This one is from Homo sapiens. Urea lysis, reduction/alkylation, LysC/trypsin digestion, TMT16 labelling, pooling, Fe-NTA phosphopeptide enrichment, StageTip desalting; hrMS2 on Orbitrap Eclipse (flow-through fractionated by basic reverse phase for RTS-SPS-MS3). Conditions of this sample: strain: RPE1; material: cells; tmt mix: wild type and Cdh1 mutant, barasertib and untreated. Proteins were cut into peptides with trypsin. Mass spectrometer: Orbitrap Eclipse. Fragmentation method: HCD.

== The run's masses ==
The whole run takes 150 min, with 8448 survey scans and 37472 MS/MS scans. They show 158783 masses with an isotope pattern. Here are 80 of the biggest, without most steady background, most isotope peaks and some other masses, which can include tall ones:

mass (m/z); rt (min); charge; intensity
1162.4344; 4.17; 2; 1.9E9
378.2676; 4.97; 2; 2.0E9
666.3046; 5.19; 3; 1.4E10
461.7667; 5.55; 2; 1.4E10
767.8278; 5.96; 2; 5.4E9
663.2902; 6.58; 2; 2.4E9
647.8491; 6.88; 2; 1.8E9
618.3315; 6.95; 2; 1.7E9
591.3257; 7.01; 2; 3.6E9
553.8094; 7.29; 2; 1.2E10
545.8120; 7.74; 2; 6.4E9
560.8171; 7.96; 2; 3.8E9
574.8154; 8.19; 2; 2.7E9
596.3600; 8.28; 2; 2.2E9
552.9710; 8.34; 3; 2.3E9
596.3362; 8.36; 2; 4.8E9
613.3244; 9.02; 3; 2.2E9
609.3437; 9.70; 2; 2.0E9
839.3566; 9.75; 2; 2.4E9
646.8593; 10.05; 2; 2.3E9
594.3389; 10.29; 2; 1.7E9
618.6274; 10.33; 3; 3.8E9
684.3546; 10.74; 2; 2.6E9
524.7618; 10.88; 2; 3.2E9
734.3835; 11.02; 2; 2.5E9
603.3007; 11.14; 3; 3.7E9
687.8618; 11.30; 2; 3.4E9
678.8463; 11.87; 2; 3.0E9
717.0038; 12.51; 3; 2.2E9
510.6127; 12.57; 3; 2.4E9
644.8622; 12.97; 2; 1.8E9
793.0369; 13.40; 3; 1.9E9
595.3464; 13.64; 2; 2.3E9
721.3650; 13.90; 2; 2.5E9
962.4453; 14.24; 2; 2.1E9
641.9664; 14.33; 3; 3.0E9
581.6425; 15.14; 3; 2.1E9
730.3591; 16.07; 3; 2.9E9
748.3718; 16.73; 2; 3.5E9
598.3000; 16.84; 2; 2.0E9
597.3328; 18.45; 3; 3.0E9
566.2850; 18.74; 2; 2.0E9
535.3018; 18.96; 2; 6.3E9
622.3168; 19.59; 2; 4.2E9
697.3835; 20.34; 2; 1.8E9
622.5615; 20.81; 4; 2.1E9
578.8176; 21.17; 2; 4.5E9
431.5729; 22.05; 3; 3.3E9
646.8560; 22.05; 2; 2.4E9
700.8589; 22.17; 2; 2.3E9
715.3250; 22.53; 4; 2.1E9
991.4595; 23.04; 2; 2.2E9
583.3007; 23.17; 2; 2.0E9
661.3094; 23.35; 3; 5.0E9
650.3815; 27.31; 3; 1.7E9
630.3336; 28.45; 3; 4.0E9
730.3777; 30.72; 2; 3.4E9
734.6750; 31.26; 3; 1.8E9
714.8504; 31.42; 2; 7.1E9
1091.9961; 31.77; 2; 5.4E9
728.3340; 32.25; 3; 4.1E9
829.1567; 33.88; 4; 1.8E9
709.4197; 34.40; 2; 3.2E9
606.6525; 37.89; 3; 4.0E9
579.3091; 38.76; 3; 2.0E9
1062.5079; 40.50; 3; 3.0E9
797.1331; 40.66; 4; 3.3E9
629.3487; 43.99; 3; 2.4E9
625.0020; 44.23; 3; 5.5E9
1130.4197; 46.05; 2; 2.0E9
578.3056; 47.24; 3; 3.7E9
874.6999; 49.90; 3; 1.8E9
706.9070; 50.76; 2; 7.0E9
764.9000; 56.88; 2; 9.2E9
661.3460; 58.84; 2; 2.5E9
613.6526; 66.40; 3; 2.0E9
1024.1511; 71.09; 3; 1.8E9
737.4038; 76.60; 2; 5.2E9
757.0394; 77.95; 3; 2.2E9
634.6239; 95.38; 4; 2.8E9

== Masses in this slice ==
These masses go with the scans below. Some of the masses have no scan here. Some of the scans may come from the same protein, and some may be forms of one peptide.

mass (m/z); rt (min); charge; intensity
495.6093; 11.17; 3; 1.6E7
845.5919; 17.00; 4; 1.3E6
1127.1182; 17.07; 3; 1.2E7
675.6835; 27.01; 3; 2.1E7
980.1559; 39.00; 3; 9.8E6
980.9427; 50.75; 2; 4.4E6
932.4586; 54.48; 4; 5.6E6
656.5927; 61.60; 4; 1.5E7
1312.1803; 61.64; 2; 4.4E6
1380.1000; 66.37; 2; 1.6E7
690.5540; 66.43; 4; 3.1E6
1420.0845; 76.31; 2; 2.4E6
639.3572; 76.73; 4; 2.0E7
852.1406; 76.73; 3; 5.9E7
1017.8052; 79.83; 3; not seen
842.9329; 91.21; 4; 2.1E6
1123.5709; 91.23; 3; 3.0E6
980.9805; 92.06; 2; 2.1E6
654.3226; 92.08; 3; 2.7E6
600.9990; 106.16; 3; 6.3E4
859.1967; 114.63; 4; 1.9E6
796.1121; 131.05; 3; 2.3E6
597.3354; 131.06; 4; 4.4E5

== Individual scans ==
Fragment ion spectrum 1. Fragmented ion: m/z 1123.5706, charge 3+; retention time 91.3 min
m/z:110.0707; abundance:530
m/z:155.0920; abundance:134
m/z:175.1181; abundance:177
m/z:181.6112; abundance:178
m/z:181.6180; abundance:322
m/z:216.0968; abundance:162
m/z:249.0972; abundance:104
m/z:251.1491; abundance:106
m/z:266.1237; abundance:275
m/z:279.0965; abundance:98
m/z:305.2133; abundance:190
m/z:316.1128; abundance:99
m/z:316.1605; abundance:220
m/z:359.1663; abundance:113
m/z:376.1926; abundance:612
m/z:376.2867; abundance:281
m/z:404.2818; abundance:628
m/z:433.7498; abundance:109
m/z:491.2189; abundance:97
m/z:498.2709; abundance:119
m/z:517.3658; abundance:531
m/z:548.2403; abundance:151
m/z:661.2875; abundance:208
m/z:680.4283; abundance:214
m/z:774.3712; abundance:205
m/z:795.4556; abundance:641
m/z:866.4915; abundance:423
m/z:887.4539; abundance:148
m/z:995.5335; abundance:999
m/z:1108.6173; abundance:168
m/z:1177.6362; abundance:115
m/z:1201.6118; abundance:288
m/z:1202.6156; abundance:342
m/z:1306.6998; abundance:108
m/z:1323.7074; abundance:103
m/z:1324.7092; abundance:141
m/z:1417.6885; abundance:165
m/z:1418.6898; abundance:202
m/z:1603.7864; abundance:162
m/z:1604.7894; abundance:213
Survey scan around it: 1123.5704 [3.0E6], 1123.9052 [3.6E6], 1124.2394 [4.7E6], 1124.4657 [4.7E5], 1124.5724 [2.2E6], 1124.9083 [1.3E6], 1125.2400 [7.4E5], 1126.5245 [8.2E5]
Ranking:
1. (+304.21)-VLYDAEISQIHQSVTDTNVILSM(+15.99)DNSR - highly likely
From: Keratin, type II cytoskeletal 2 epidermal (KRT2, P35908) (or a close relative), a common contaminant
Fragment annotation: 110.0707 is immonium H; 175.1181 is y_1; 216.0968 is internal-SQ; 251.1491 is internal-IH; 266.1237 is internal-HQ; 279.0965 is internal-YD; 305.2133 is intact tag; 316.1128 is internal-DAE; 359.1663 is y_3-NH3; 376.1926 is y_3; 376.2867 is a_1; 404.2818 is b_1; 491.2189 is y_4; 517.3658 is b_2; 661.2875 is y_6-CH4SO; 680.4283 is b_3; 774.3712 is y_7-CH4SO; 795.4556 is b_4; 866.4915 is b_5; 887.4539 is y_8-CH4SO; 995.5335 is b_6; 1108.6173 is b_7; 1177.6362 is b_8-H2O; 1201.6118 is y_11-CH4SO; 1202.6156 is y_11-CH4SO iso1; 1323.7074 is b_9; 1324.7092 is b_9 iso1; 1417.6885 is y_13-CH4SO; 1418.6898 is y_13-CH4SO iso1; 1603.7864 is y_15-CH4SO; 1604.7894 is y_15-CH4SO iso1

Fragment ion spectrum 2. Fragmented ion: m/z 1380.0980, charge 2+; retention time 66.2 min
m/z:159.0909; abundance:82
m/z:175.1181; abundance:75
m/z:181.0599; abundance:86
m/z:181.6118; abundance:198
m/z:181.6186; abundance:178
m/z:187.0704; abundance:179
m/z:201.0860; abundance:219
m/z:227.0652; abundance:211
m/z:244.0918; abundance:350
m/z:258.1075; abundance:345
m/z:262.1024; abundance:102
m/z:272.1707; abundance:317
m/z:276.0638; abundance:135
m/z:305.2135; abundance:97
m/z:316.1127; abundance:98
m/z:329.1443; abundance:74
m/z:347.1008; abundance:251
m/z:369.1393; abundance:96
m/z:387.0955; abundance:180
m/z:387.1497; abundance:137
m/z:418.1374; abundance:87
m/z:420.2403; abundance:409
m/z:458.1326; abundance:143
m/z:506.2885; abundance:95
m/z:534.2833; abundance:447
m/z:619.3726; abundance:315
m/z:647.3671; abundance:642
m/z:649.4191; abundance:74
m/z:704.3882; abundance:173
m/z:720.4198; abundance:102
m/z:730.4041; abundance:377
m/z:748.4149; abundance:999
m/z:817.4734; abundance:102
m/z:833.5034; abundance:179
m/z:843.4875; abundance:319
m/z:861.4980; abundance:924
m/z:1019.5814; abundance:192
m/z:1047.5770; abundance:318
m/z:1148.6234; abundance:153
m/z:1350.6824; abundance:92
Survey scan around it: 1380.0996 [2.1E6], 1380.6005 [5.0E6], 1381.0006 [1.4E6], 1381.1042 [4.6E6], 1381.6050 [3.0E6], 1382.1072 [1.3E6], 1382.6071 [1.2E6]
Ranking:
1. (+304.21)-DNLTLWTSDSAGEEC(+57.02)DAAEGAEN - highly likely
From: 14-3-3 protein theta (YWHAQ, P27348)
Fragment annotation: 159.0909 is immonium W; 187.0704 is internal-GE; 201.0860 is internal-AE; 244.0918 is y_2-H2O; 258.1075 is internal-AGE; 262.1024 is y_2; 276.0638 is internal-C(+57.02)D; 305.2135 is intact tag; 316.1127 is y_3-NH3; 329.1443 is internal-AAEG; 347.1008 is internal-C(+57.02)DA; 387.1497 is internal-AGEE; 418.1374 is internal-C(+57.02)DAA; 420.2403 is b_1; 506.2885 is a_2; 534.2833 is b_2; 619.3726 is a_3; 647.3671 is b_3; 720.4198 is a_4; 730.4041 is b_4-H2O; 748.4149 is b_4; 833.5034 is a_5; 843.4875 is b_5-H2O; 861.4980 is b_5; 1019.5814 is a_6; 1047.5770 is b_6; 1148.6234 is b_7; 1350.6824 is b_9

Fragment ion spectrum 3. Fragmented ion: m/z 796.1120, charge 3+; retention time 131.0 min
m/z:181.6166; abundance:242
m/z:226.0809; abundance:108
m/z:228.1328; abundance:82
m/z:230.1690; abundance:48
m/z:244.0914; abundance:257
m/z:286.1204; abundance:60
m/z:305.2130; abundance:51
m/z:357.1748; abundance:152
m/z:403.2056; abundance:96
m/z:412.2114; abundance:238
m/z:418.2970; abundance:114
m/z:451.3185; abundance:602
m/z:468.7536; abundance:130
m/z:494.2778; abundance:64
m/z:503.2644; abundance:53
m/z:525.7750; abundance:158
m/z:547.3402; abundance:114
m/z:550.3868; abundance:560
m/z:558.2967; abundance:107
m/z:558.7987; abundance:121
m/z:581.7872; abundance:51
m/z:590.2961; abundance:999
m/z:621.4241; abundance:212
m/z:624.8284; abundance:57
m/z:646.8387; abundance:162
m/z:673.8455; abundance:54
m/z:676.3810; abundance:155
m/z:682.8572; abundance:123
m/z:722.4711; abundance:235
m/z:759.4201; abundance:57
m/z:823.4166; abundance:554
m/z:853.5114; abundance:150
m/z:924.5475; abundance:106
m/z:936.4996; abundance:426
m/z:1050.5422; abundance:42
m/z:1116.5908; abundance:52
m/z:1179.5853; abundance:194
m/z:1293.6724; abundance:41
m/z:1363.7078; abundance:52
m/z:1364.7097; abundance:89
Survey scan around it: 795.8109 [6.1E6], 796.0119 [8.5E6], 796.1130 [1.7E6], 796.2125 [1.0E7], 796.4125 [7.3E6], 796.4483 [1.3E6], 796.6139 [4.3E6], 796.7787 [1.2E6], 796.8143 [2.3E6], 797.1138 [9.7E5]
Ranking:
1. (+304.21)-LEEM(+15.99)INELAVAMTAVK(+304.21) - almost certain
From: Transmembrane emp24 domain-containing protein 2 (TMED2, Q15363)
Fragment annotation: 226.0809 is internal-NE-H2O; 228.1328 is internal-IN; 244.0914 is internal-NE; 305.2130 is intact tag; 357.1748 is internal-INE; 418.2970 is b_1; 451.3185 is y_1; 547.3402 is b_2; 550.3868 is y_2; 621.4241 is y_3; 676.3810 is b_3; 722.4711 is y_4; 759.4201 is b_4-CH4SO; 823.4166 is b_4; 853.5114 is y_5; 924.5475 is y_6; 936.4996 is b_5; 1050.5422 is b_6; 1179.5853 is b_7; 1363.7078 is b_9

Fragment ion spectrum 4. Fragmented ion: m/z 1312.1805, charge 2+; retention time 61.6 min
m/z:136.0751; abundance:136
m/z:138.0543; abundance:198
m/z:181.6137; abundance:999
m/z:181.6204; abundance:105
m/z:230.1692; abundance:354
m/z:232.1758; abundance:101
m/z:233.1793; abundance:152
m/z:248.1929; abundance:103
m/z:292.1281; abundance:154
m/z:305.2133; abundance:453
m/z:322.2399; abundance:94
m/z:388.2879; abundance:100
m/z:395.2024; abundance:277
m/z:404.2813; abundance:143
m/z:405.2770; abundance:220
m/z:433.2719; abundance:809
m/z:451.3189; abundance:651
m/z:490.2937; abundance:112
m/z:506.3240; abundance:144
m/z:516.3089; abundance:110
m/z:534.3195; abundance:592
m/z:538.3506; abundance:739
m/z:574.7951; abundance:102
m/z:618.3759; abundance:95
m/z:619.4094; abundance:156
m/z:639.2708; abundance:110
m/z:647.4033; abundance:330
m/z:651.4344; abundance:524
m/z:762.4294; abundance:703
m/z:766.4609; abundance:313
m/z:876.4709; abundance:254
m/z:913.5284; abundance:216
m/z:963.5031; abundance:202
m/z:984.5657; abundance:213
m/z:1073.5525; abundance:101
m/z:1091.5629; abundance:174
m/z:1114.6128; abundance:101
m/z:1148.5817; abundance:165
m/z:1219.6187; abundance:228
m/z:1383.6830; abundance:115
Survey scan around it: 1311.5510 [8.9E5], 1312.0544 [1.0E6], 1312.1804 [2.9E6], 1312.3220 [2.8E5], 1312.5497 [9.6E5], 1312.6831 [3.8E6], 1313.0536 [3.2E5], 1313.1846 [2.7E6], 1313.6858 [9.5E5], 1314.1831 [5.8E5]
Ranking:
1. (+304.21)-QTIDNSQGAYQEAFDISK(+304.21) - almost certain
From: 14-3-3 protein theta (YWHAQ, P27348)
Fragment annotation: 136.0751 is immonium Y; 292.1281 is internal-YQ; 305.2133 is intact tag; 405.2770 is a_1; 433.2719 is b_1; 451.3189 is y_1; 506.3240 is a_2; 516.3089 is b_2-H2O; 534.3195 is b_2; 538.3506 is y_2; 619.4094 is a_3; 647.4033 is b_3; 651.4344 is y_3; 762.4294 is b_4; 766.4609 is y_4; 876.4709 is b_5; 913.5284 is y_5; 963.5031 is b_6; 984.5657 is y_6; 1073.5525 is b_7-H2O; 1091.5629 is b_7; 1148.5817 is b_8; 1219.6187 is b_9

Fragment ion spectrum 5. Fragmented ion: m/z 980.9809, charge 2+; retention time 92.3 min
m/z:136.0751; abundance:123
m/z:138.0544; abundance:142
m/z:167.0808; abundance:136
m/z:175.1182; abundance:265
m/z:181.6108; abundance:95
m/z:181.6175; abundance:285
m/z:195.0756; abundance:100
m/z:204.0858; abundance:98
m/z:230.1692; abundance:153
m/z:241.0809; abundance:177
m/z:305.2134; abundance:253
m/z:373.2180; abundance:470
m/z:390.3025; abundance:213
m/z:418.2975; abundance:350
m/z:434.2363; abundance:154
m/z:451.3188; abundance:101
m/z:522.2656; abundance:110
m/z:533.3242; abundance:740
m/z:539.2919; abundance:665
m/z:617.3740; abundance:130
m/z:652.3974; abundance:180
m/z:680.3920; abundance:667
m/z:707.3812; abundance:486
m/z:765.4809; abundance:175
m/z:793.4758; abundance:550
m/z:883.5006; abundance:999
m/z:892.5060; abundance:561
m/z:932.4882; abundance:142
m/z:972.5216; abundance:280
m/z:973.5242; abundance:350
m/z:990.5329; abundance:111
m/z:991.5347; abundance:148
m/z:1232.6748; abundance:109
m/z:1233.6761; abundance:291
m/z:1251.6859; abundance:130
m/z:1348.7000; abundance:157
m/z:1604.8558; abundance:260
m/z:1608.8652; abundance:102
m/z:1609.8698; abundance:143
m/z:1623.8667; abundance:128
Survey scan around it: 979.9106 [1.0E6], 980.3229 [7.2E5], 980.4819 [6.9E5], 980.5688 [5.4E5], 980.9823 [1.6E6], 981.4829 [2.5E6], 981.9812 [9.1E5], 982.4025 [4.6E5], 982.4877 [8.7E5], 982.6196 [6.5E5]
Ranking:
1. (+304.21)-IDFIPVS(+79.97)PAPS(+79.97)PTR - almost certain
From: PPP2R1A-PPP2R2A-interacting phosphatase regulator 1 (PABIR1, Q96E09)
Fragment annotation: 175.1182 is y_1; 305.2134 is intact tag; 373.2180 is y_3; 390.3025 is a_1; 418.2975 is b_1; 533.3242 is b_2; 539.2919 is y_5-H3PO4; 652.3974 is a_3; 680.3920 is b_3; 707.3812 is y_7-H3PO4; 765.4809 is a_4; 793.4758 is b_4

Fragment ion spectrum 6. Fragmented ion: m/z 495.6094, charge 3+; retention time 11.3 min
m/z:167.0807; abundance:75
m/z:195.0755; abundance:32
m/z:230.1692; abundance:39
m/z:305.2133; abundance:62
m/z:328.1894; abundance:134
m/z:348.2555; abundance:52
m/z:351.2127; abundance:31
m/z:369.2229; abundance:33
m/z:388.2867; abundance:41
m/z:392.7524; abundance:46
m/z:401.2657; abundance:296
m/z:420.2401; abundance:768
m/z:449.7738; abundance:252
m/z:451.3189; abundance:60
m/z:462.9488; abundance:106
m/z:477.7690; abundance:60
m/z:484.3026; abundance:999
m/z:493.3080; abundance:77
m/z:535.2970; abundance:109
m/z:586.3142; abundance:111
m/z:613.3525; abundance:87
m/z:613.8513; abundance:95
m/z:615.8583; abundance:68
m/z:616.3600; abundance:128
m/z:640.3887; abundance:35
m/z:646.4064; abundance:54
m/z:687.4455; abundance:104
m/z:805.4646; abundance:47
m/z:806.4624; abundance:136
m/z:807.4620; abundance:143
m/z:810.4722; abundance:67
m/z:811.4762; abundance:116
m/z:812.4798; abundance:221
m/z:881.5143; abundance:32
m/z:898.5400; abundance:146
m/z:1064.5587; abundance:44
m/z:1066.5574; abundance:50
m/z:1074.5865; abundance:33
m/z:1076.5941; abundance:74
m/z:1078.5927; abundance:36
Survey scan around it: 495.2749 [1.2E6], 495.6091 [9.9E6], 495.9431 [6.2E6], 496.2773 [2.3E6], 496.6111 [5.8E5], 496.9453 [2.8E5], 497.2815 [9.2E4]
Ranking:
1. (+304.21)-DPS(+79.97)PPRK(+304.21) - highly likely
From: Nucleolar MIF4G domain-containing protein 1 (NOM1, Q5C9Z4)
Fragment annotation: 305.2133 is intact tag; 351.2127 is internal-PPR; 392.7524 is y_4-NH3++; 401.2657 is y_4++; 420.2401 is b_1; 451.3189 is y_1; 462.9488 is precursor-H3PO4+++; 484.3026 is y_6-H3PO4++; 586.3142 is b_3-H3PO4; 687.4455 is y_3-NH3

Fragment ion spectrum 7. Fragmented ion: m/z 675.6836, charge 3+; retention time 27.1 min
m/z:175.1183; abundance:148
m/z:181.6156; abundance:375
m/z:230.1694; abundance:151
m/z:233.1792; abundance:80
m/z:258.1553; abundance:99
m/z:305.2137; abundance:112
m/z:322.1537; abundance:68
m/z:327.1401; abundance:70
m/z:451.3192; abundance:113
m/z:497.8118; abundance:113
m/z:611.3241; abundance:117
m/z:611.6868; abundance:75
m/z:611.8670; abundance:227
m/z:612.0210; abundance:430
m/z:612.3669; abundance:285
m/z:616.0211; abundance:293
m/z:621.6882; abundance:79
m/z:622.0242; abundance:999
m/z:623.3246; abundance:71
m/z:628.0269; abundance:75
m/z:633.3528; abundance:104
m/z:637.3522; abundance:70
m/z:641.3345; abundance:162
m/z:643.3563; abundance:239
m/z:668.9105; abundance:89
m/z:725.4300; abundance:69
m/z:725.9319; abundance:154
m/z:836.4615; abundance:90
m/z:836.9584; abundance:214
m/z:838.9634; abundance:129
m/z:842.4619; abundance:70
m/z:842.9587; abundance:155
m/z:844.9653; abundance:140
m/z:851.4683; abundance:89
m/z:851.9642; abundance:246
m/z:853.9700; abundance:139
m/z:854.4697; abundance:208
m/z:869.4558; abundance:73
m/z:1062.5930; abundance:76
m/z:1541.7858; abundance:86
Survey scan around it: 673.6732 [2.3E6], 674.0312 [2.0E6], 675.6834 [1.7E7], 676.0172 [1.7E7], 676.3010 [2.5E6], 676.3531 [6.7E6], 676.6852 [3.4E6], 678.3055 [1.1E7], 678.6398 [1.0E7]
Ranking:
1. (+304.21)-K(+304.21)QELDLNSS(+79.97)M(+15.99)R - about even
2. (+304.21)-K(+304.21)QELDLNS(+79.97)SM(+15.99)R - less likely
From: Protein PALS1 (PALS1, Q8N3R9)
Fragment annotation under the best match: 175.1183 is y_1; 258.1553 is y_2-CH4SO; 305.2137 is intact tag; 322.1537 is y_2; 497.8118 is b_3++; 611.8670 is b_5++; 612.3669 is b_5++ iso1; 725.4300 is b_7++

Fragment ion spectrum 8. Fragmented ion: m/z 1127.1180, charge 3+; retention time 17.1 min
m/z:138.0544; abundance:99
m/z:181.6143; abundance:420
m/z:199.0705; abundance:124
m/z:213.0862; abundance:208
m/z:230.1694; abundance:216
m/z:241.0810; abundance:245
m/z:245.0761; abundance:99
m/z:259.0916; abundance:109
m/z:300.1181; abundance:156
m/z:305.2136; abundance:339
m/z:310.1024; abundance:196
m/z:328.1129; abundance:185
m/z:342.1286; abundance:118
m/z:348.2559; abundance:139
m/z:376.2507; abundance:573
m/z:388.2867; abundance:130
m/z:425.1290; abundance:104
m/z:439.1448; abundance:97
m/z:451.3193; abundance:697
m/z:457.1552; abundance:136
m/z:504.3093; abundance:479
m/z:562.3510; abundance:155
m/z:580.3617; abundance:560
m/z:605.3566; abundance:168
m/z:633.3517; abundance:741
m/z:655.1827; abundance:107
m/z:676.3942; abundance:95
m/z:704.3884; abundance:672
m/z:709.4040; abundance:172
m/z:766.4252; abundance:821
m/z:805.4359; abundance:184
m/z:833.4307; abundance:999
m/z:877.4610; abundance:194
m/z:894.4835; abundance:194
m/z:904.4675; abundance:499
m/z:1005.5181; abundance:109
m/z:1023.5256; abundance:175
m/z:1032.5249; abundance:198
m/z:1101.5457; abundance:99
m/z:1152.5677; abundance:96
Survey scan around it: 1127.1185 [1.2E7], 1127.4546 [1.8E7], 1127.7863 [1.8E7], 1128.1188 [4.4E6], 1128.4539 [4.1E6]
Ranking:
1. (+304.21)-AQEAEAQS(+79.97)EDDDEDT(+79.97)EEEQGEEK(+304.21) - almost certain
From: Nucleolar MIF4G domain-containing protein 1 (NOM1, Q5C9Z4)
Fragment annotation: 241.0810 is internal-EE-H2O; 245.0761 is internal-ED; 259.0916 is internal-EE; 305.2136 is intact tag; 348.2559 is a_1; 376.2507 is b_1; 451.3193 is y_1; 504.3093 is b_2; 562.3510 is y_2-H2O; 580.3617 is y_2; 605.3566 is a_3; 633.3517 is b_3; 676.3942 is a_4; 704.3884 is b_4; 709.4040 is y_3; 766.4252 is y_4; 805.4359 is a_5; 833.4307 is b_5; 877.4610 is y_5-NH3; 894.4835 is y_5; 904.4675 is b_6; 1005.5181 is y_6-H2O; 1023.5256 is y_6; 1032.5249 is b_7; 1101.5457 is b_8-H3PO4; 1152.5677 is y_7

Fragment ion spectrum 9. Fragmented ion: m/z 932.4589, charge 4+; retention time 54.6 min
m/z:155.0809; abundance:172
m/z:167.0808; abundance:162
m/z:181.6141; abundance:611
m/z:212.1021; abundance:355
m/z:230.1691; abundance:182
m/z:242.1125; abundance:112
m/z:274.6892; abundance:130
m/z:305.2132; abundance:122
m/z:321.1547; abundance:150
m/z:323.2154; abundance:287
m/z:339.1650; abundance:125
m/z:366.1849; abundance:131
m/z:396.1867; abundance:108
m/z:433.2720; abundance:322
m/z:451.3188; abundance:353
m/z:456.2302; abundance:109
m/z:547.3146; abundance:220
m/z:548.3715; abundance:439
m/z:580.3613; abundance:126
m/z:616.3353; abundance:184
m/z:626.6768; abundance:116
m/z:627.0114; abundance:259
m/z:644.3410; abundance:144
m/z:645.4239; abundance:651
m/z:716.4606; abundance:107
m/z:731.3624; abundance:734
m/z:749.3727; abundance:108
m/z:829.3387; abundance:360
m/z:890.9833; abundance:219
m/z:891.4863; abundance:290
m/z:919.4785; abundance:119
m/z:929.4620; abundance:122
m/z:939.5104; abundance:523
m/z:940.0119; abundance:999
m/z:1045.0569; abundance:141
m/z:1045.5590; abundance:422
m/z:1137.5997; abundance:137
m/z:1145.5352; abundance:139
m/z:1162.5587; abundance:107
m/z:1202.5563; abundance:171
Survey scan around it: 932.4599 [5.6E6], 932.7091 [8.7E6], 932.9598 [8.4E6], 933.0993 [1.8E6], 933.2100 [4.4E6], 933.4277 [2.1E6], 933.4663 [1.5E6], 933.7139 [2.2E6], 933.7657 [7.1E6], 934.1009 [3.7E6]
Ranking:
1. (+304.21)-QNS(+79.97)DPTSEGPGPSPNPPAWVRPDNEAPPK(+304.21) - highly likely
From: Misshapen-like kinase 1 (MINK1, Q8N4C8)
Fragment annotation: 155.0809 is internal-GP; 212.1021 is internal-PN; 242.1125 is internal-GPS; 274.6892 is y_2++; 305.2132 is intact tag; 323.2154 is y_3++; 339.1650 is internal-PGPS; 396.1867 is internal-PSPN; 433.2720 is b_1; 451.3188 is y_1; 547.3146 is b_2; 548.3715 is y_2; 616.3353 is b_3-H3PO4; 626.6768 is y_14+++; 627.0114 is y_14+++ iso1; 645.4239 is y_3; 716.4606 is y_4; 731.3624 is b_4-H3PO4; 829.3387 is b_4; 890.9833 is y_13++; 891.4863 is y_13++ iso1; 929.4620 is b_6-H3PO4; 939.5104 is y_14++; 940.0119 is y_14++ iso1; 1045.0569 is y_16++; 1145.5352 is b_8-H3PO4; 1202.5563 is b_9-H3PO4

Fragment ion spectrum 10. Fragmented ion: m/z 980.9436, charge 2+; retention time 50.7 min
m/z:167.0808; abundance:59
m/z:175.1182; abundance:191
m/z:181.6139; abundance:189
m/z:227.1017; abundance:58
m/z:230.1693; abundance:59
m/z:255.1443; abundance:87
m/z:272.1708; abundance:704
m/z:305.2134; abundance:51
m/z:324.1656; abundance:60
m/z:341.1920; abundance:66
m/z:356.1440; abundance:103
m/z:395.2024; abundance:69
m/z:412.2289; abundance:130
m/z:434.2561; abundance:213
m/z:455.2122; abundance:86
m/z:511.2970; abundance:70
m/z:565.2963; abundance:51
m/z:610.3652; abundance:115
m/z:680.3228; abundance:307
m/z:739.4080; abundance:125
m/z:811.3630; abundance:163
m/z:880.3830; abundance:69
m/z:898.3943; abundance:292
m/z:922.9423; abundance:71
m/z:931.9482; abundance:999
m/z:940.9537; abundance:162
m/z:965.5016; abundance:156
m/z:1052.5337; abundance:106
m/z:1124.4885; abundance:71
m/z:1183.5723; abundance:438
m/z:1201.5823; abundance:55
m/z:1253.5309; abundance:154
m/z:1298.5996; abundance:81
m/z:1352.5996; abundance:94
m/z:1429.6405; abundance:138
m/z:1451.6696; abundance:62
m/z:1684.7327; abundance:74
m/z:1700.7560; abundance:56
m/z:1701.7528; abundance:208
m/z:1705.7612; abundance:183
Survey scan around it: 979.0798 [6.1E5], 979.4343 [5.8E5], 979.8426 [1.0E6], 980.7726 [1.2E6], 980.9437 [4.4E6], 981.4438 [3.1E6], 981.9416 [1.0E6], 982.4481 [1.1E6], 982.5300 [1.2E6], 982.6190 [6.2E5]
Ranking:
1. (+304.21)-EMDMSPEEVVAS(+79.97)PR - almost certain
From: E3 ubiquitin-protein ligase TRIM32 (TRIM32, Q13049)
Fragment annotation: 175.1182 is y_1; 227.1017 is internal-PE; 255.1443 is y_2-NH3; 272.1708 is y_2; 305.2134 is intact tag; 341.1920 is y_3-H3PO4; 356.1440 is internal-PEE; 412.2289 is y_4-H3PO4; 434.2561 is b_1; 455.2122 is internal-PEEV; 511.2970 is y_5-H3PO4; 565.2963 is b_2; 610.3652 is y_6-H3PO4; 680.3228 is b_3; 739.4080 is y_7-H3PO4; 811.3630 is b_4; 880.3830 is b_5-H2O; 898.3943 is b_5; 931.9482 is precursor-H3PO4++; 965.5016 is y_9-H3PO4; 1052.5337 is y_10-H3PO4; 1124.4885 is b_7; 1183.5723 is y_11-H3PO4; 1253.5309 is b_8; 1298.5996 is y_12-H3PO4; 1352.5996 is b_9; 1429.6405 is y_13-H3PO4; 1451.6696 is b_10

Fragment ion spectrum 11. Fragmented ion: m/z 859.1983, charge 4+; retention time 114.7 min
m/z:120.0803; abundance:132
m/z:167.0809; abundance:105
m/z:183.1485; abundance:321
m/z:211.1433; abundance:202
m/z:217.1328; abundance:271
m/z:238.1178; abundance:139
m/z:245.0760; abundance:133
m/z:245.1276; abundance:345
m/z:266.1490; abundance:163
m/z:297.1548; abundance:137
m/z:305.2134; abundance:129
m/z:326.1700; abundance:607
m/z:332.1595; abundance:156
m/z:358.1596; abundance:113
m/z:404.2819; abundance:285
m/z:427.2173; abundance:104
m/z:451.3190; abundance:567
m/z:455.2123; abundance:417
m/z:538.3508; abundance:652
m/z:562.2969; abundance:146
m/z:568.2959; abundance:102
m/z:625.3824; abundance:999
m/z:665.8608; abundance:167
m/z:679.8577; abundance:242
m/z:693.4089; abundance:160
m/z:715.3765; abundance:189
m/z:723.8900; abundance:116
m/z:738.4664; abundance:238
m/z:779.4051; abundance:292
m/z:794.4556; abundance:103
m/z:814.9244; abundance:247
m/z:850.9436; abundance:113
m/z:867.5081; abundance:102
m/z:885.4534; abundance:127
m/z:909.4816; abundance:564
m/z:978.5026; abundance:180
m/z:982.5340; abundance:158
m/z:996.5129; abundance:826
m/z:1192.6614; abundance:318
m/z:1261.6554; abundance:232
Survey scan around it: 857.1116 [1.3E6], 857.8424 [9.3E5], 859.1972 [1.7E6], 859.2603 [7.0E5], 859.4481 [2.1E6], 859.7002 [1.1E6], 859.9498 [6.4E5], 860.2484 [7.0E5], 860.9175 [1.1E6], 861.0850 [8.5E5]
Ranking:
1. (+304.21)-VSTTTDSPVS(+79.97)PAQAASPFIPLDELSSK(+304.21) - highly likely
From: PPP2R1A-PPP2R2A-interacting phosphatase regulator 1 (PABIR1, Q96E09)
Fragment annotation: 120.0803 is immonium F; 183.1485 is internal-IP-CO; 211.1433 is internal-IP; 217.1328 is internal-PF-CO; 245.0760 is internal-DE; 245.1276 is internal-PF; 297.1548 is internal-PAQ; 305.2134 is intact tag; 326.1700 is internal-PLD; 332.1595 is internal-SPF; 358.1596 is internal-LDE; 404.2819 is b_1; 451.3190 is y_1; 455.2123 is internal-PLDE; 538.3508 is y_2; 568.2959 is internal-PLDEL; 625.3824 is y_3; 693.4089 is b_4; 738.4664 is y_4; 794.4556 is b_5; 867.5081 is y_5; 909.4816 is b_6; 978.5026 is b_7-H2O; 982.5340 is y_6; 996.5129 is b_7; 1261.6554 is b_10-H3PO4

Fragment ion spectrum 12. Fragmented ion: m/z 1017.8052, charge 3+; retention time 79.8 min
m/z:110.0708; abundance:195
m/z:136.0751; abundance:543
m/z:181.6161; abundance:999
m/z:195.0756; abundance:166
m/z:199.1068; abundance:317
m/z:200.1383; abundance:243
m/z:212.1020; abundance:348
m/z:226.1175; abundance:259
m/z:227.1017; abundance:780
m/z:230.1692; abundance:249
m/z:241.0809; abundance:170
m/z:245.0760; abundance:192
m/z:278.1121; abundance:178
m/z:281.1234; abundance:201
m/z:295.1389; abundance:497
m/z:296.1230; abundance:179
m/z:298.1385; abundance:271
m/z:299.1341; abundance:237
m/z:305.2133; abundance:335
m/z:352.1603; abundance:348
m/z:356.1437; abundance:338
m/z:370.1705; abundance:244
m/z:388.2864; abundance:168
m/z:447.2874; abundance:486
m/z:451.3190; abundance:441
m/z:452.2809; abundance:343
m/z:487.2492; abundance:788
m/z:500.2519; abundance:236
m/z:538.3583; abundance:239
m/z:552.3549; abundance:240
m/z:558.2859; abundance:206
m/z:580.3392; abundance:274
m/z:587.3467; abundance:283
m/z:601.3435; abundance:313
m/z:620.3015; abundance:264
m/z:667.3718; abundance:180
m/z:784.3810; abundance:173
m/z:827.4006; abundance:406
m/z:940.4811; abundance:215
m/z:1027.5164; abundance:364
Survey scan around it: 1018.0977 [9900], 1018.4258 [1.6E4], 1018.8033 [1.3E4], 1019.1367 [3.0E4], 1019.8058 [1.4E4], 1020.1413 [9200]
Ranking:
1. (+304.21)-FQSC(+57.02)LSPEEPAPES(+79.97)PQVPEAPGGSAV - highly likely
From: TSC22 domain family protein 3 (TSC22D3, Q99576)
Fragment annotation: 212.1020 is internal-PGG; 226.1175 is internal-APG; 298.1385 is internal-EPA; 299.1341 is internal-PGGS; 305.2133 is intact tag; 356.1437 is internal-PEE; 370.1705 is internal-PGGSA; 452.2809 is b_1; 487.2492 is y_6; 558.2859 is y_7; 580.3392 is b_2; 667.3718 is b_3; 784.3810 is y_9; 827.4006 is b_4; 940.4811 is b_5; 1027.5164 is b_6

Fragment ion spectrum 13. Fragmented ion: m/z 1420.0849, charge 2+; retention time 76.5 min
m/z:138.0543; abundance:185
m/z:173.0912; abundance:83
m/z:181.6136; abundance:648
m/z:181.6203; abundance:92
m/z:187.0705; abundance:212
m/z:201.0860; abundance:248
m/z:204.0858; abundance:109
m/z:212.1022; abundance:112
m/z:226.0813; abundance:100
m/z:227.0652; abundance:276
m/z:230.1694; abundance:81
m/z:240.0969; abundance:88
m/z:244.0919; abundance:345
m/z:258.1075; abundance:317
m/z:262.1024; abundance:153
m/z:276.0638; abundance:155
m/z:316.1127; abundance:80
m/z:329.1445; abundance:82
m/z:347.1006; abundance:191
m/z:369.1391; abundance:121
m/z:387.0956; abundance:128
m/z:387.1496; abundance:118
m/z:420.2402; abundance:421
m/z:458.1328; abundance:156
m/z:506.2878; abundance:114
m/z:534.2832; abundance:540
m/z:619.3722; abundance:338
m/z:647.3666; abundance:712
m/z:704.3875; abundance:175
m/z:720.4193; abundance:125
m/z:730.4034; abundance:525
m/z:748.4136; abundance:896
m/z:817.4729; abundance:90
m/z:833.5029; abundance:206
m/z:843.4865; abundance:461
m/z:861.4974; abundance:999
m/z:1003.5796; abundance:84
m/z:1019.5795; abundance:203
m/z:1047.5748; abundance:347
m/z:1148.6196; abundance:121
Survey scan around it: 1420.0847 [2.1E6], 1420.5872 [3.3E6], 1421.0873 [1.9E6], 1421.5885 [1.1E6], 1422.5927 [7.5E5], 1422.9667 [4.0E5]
Ranking:
1. (+304.21)-DNLTLWTSDS(+79.97)AGEEC(+57.02)DAAEGAEN - about even
2. (+304.21)-DNLTLWTS(+79.97)DSAGEEC(+57.02)DAAEGAEN - about even
From: 14-3-3 protein theta (YWHAQ, P27348)
Fragment annotation under the best match: 173.0912 is internal-AE-CO; 187.0705 is internal-GE; 201.0860 is internal-AE; 240.0969 is internal-AGE-H2O; 244.0919 is y_2-H2O; 258.1075 is internal-AGE; 262.1024 is y_2; 276.0638 is internal-C(+57.02)D; 316.1127 is y_3-NH3; 329.1445 is internal-AAEG; 347.1006 is internal-C(+57.02)DA; 387.1496 is internal-AGEE; 420.2402 is b_1; 506.2878 is a_2; 534.2832 is b_2; 619.3722 is a_3; 647.3666 is b_3; 720.4193 is a_4; 730.4034 is b_4-H2O; 748.4136 is b_4; 833.5029 is a_5; 843.4865 is b_5-H2O; 861.4974 is b_5; 1019.5795 is a_6; 1047.5748 is b_6; 1148.6196 is b_7

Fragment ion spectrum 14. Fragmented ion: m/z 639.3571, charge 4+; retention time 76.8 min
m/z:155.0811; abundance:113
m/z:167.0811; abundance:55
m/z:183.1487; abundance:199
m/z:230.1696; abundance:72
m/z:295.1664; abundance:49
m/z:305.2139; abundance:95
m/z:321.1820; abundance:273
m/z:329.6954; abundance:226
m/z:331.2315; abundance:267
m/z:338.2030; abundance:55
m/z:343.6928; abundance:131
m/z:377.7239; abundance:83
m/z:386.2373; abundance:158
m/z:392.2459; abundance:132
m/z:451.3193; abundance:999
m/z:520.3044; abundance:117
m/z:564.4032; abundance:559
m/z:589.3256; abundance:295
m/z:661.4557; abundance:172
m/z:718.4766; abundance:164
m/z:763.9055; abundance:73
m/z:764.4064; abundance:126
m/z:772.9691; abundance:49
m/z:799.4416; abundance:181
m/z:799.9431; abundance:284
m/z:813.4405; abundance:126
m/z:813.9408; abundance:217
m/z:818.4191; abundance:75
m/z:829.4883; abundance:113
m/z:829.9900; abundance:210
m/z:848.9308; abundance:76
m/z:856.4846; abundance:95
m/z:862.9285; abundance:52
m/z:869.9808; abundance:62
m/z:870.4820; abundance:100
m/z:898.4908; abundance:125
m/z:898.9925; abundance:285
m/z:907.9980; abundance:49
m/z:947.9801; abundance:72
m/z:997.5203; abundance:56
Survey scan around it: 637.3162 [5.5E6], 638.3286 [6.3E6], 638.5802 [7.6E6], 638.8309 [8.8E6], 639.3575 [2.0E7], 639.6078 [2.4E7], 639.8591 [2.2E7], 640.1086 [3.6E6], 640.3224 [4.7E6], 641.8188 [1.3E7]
Ranking:
1. (+304.21)-SQS(+79.97)PINC(+57.02)IRPSVLGPLK(+304.21) - almost certain
From: PPP2R1A-PPP2R2A-interacting phosphatase regulator 1 (PABIR1, Q96E09)
Fragment annotation: 155.0811 is internal-GP; 305.2139 is intact tag; 331.2315 is y_3++; 392.2459 is b_1; 451.3193 is y_1; 520.3044 is b_2; 564.4032 is y_2; 589.3256 is b_3-H3PO4; 661.4557 is y_3; 718.4766 is y_4; 763.9055 is b_11-H3PO4++; 764.4064 is b_11-H3PO4++ iso1; 813.4405 is b_12-H3PO4++; 813.9408 is b_12-H3PO4++ iso1; 829.4883 is y_12++; 829.9900 is y_12++ iso1; 869.9808 is b_13-H3PO4++; 870.4820 is b_13-H3PO4++ iso1; 898.4908 is b_14-H3PO4++

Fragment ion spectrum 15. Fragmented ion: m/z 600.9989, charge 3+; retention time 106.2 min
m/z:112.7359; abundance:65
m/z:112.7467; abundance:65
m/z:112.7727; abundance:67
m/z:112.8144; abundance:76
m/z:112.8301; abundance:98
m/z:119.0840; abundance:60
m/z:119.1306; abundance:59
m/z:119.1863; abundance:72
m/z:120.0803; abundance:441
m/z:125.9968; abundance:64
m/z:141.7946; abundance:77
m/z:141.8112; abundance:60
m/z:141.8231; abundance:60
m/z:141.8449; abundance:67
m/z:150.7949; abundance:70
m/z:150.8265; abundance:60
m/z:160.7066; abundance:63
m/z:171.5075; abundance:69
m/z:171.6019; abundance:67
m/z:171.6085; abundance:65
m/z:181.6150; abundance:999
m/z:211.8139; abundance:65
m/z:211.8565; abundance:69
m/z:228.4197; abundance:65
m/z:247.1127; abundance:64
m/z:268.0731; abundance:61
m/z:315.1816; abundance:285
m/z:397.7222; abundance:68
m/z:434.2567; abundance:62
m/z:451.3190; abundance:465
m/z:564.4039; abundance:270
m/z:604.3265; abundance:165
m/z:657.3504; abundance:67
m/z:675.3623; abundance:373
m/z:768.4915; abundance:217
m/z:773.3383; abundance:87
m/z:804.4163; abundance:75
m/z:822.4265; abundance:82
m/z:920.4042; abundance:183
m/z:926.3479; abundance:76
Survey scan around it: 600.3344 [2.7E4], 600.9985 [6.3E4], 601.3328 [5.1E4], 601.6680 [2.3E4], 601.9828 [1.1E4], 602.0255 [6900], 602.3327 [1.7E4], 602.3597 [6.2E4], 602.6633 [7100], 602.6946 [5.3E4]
Ranking:
1. (+304.21)-ES(+79.97)TAFLGFLK(+304.21) - more likely than not
2. (+304.21)-EST(+79.97)AFLGFLK(+304.21) - less likely
From: Autophagy-related protein 9A (ATG9A, Q7Z3C6)
Fragment annotation under the best match: 120.0803 is immonium F; 434.2567 is b_1; 451.3190 is y_1; 564.4039 is y_2; 604.3265 is b_3-H3PO4; 675.3623 is b_4-H3PO4; 768.4915 is y_4; 773.3383 is b_4; 822.4265 is b_5-H3PO4; 920.4042 is b_5

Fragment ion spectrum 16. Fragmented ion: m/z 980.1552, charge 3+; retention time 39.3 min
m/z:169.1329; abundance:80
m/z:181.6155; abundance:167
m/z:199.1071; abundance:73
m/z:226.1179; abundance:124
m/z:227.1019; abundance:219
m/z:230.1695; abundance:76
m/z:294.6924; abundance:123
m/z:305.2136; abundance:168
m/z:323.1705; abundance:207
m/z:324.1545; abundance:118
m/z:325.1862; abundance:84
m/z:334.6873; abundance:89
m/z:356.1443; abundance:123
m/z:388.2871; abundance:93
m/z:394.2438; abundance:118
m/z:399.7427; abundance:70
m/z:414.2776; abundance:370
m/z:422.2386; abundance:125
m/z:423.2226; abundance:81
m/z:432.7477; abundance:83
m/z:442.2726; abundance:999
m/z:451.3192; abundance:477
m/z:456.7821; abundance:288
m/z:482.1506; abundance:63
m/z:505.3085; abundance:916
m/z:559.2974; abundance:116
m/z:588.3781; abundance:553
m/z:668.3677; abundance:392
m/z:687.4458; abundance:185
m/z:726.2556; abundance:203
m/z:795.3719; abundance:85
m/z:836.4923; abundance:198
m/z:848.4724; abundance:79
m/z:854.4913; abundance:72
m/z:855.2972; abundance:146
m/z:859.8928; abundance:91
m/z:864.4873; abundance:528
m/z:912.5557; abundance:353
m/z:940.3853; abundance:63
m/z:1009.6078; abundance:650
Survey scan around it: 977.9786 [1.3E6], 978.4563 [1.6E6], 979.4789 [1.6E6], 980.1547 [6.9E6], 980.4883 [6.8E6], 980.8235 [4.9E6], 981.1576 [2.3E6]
Ranking:
1. (+304.21)-HPEPVPEEGS(+79.97)EDELPPQVHK(+304.21) - almost certain
From: Autophagy-related protein 9A (ATG9A, Q7Z3C6)
Fragment annotation: 199.1071 is internal-PE-CO; 226.1179 is internal-PQ; 227.1019 is internal-PE; 294.6924 is y_2++; 305.2136 is intact tag; 323.1705 is internal-PPQ; 324.1545 is internal-PEP; 325.1862 is internal-PQV; 334.6873 is b_3++; 356.1443 is internal-PEE; 399.7427 is y_4-NH3++; 414.2776 is a_1; 422.2386 is internal-PPQV; 423.2226 is internal-PEPV; 432.7477 is b_5++; 442.2726 is b_1; 451.3192 is y_1; 456.7821 is y_5++; 505.3085 is y_6++; 559.2974 is internal-PPQVH; 588.3781 is y_2; 668.3677 is b_3; 687.4458 is y_3; 795.3719 is b_12-H3PO4++; 836.4923 is a_5; 859.8928 is b_13-H3PO4++; 864.4873 is b_5; 912.5557 is y_5; 1009.6078 is y_6

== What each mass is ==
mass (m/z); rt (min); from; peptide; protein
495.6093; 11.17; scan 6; (+304.21)-DPS(+79.97)PPRK(+304.21); NOM1
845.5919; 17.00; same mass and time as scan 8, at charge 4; (+304.21)-AQEAEAQS(+79.97)EDDDEDT(+79.97)EEEQGEEK(+304.21); NOM1
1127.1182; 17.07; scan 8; (+304.21)-AQEAEAQS(+79.97)EDDDEDT(+79.97)EEEQGEEK(+304.21); NOM1
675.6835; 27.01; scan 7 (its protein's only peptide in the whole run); (+304.21)-K(+304.21)QELDLNSS(+79.97)M(+15.99)R (site uncertain); PALS1 (rests on one peptide)
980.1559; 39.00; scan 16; (+304.21)-HPEPVPEEGS(+79.97)EDELPPQVHK(+304.21); ATG9A
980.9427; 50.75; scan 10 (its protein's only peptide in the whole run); (+304.21)-EMDMSPEEVVAS(+79.97)PR; TRIM32 (rests on one peptide)
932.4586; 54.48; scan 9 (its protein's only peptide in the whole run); (+304.21)-QNS(+79.97)DPTSEGPGPSPNPPAWVRPDNEAPPK(+304.21); MINK1 (rests on one peptide)
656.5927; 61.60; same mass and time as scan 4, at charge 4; (+304.21)-QTIDNSQGAYQEAFDISK(+304.21); YWHAQ
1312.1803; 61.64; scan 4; (+304.21)-QTIDNSQGAYQEAFDISK(+304.21); YWHAQ
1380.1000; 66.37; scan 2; (+304.21)-DNLTLWTSDSAGEEC(+57.02)DAAEGAEN; YWHAQ
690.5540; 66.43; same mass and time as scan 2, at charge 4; (+304.21)-DNLTLWTSDSAGEEC(+57.02)DAAEGAEN; YWHAQ
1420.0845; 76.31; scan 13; (+304.21)-DNLTLWTSDS(+79.97)AGEEC(+57.02)DAAEGAEN (site uncertain); YWHAQ
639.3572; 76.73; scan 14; (+304.21)-SQS(+79.97)PINC(+57.02)IRPSVLGPLK(+304.21); PABIR1
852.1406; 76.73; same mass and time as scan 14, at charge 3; (+304.21)-SQS(+79.97)PINC(+57.02)IRPSVLGPLK(+304.21); PABIR1
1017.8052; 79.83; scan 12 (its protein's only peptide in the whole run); (+304.21)-FQSC(+57.02)LSPEEPAPES(+79.97)PQVPEAPGGSAV; TSC22D3 (rests on one peptide)
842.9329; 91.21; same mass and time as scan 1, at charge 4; (+304.21)-VLYDAEISQIHQSVTDTNVILSM(+15.99)DNSR; KRT2 (or a close relative), a contaminant
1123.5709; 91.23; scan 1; (+304.21)-VLYDAEISQIHQSVTDTNVILSM(+15.99)DNSR; KRT2 (or a close relative), a contaminant
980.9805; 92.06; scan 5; (+304.21)-IDFIPVS(+79.97)PAPS(+79.97)PTR; PABIR1
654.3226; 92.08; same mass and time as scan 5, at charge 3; (+304.21)-IDFIPVS(+79.97)PAPS(+79.97)PTR; PABIR1
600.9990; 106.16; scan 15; (+304.21)-ES(+79.97)TAFLGFLK(+304.21) (site uncertain); ATG9A
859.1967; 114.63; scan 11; (+304.21)-VSTTTDSPVS(+79.97)PAQAASPFIPLDELSSK(+304.21); PABIR1
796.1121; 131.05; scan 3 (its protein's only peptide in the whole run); (+304.21)-LEEM(+15.99)INELAVAMTAVK(+304.21); TMED2 (rests on one peptide)
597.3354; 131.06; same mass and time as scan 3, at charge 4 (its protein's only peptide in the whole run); (+304.21)-LEEM(+15.99)INELAVAMTAVK(+304.21); TMED2 (rests on one peptide)

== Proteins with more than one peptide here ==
- Scans 2, 4 and 13: 2 peptides of 14-3-3 protein theta (YWHAQ, P27348). These scans cover residues 140-157 and 223-245 of its 245 residues.
- Scans 5, 11 and 14: 3 peptides of PPP2R1A-PPP2R2A-interacting phosphatase regulator 1 (PABIR1, Q96E09). These scans cover residues 137-150, 187-203 and 261-287 of its 287 residues.
- Scans 6 and 8: 2 peptides of Nucleolar MIF4G domain-containing protein 1 (NOM1, Q5C9Z4). These scans cover residues 137-143 and 273-295 of its 860 residues.
- Scans 15 and 16: 2 peptides of Autophagy-related protein 9A (ATG9A, Q7Z3C6). These scans cover residues 572-581 and 819-838 of its 839 residues.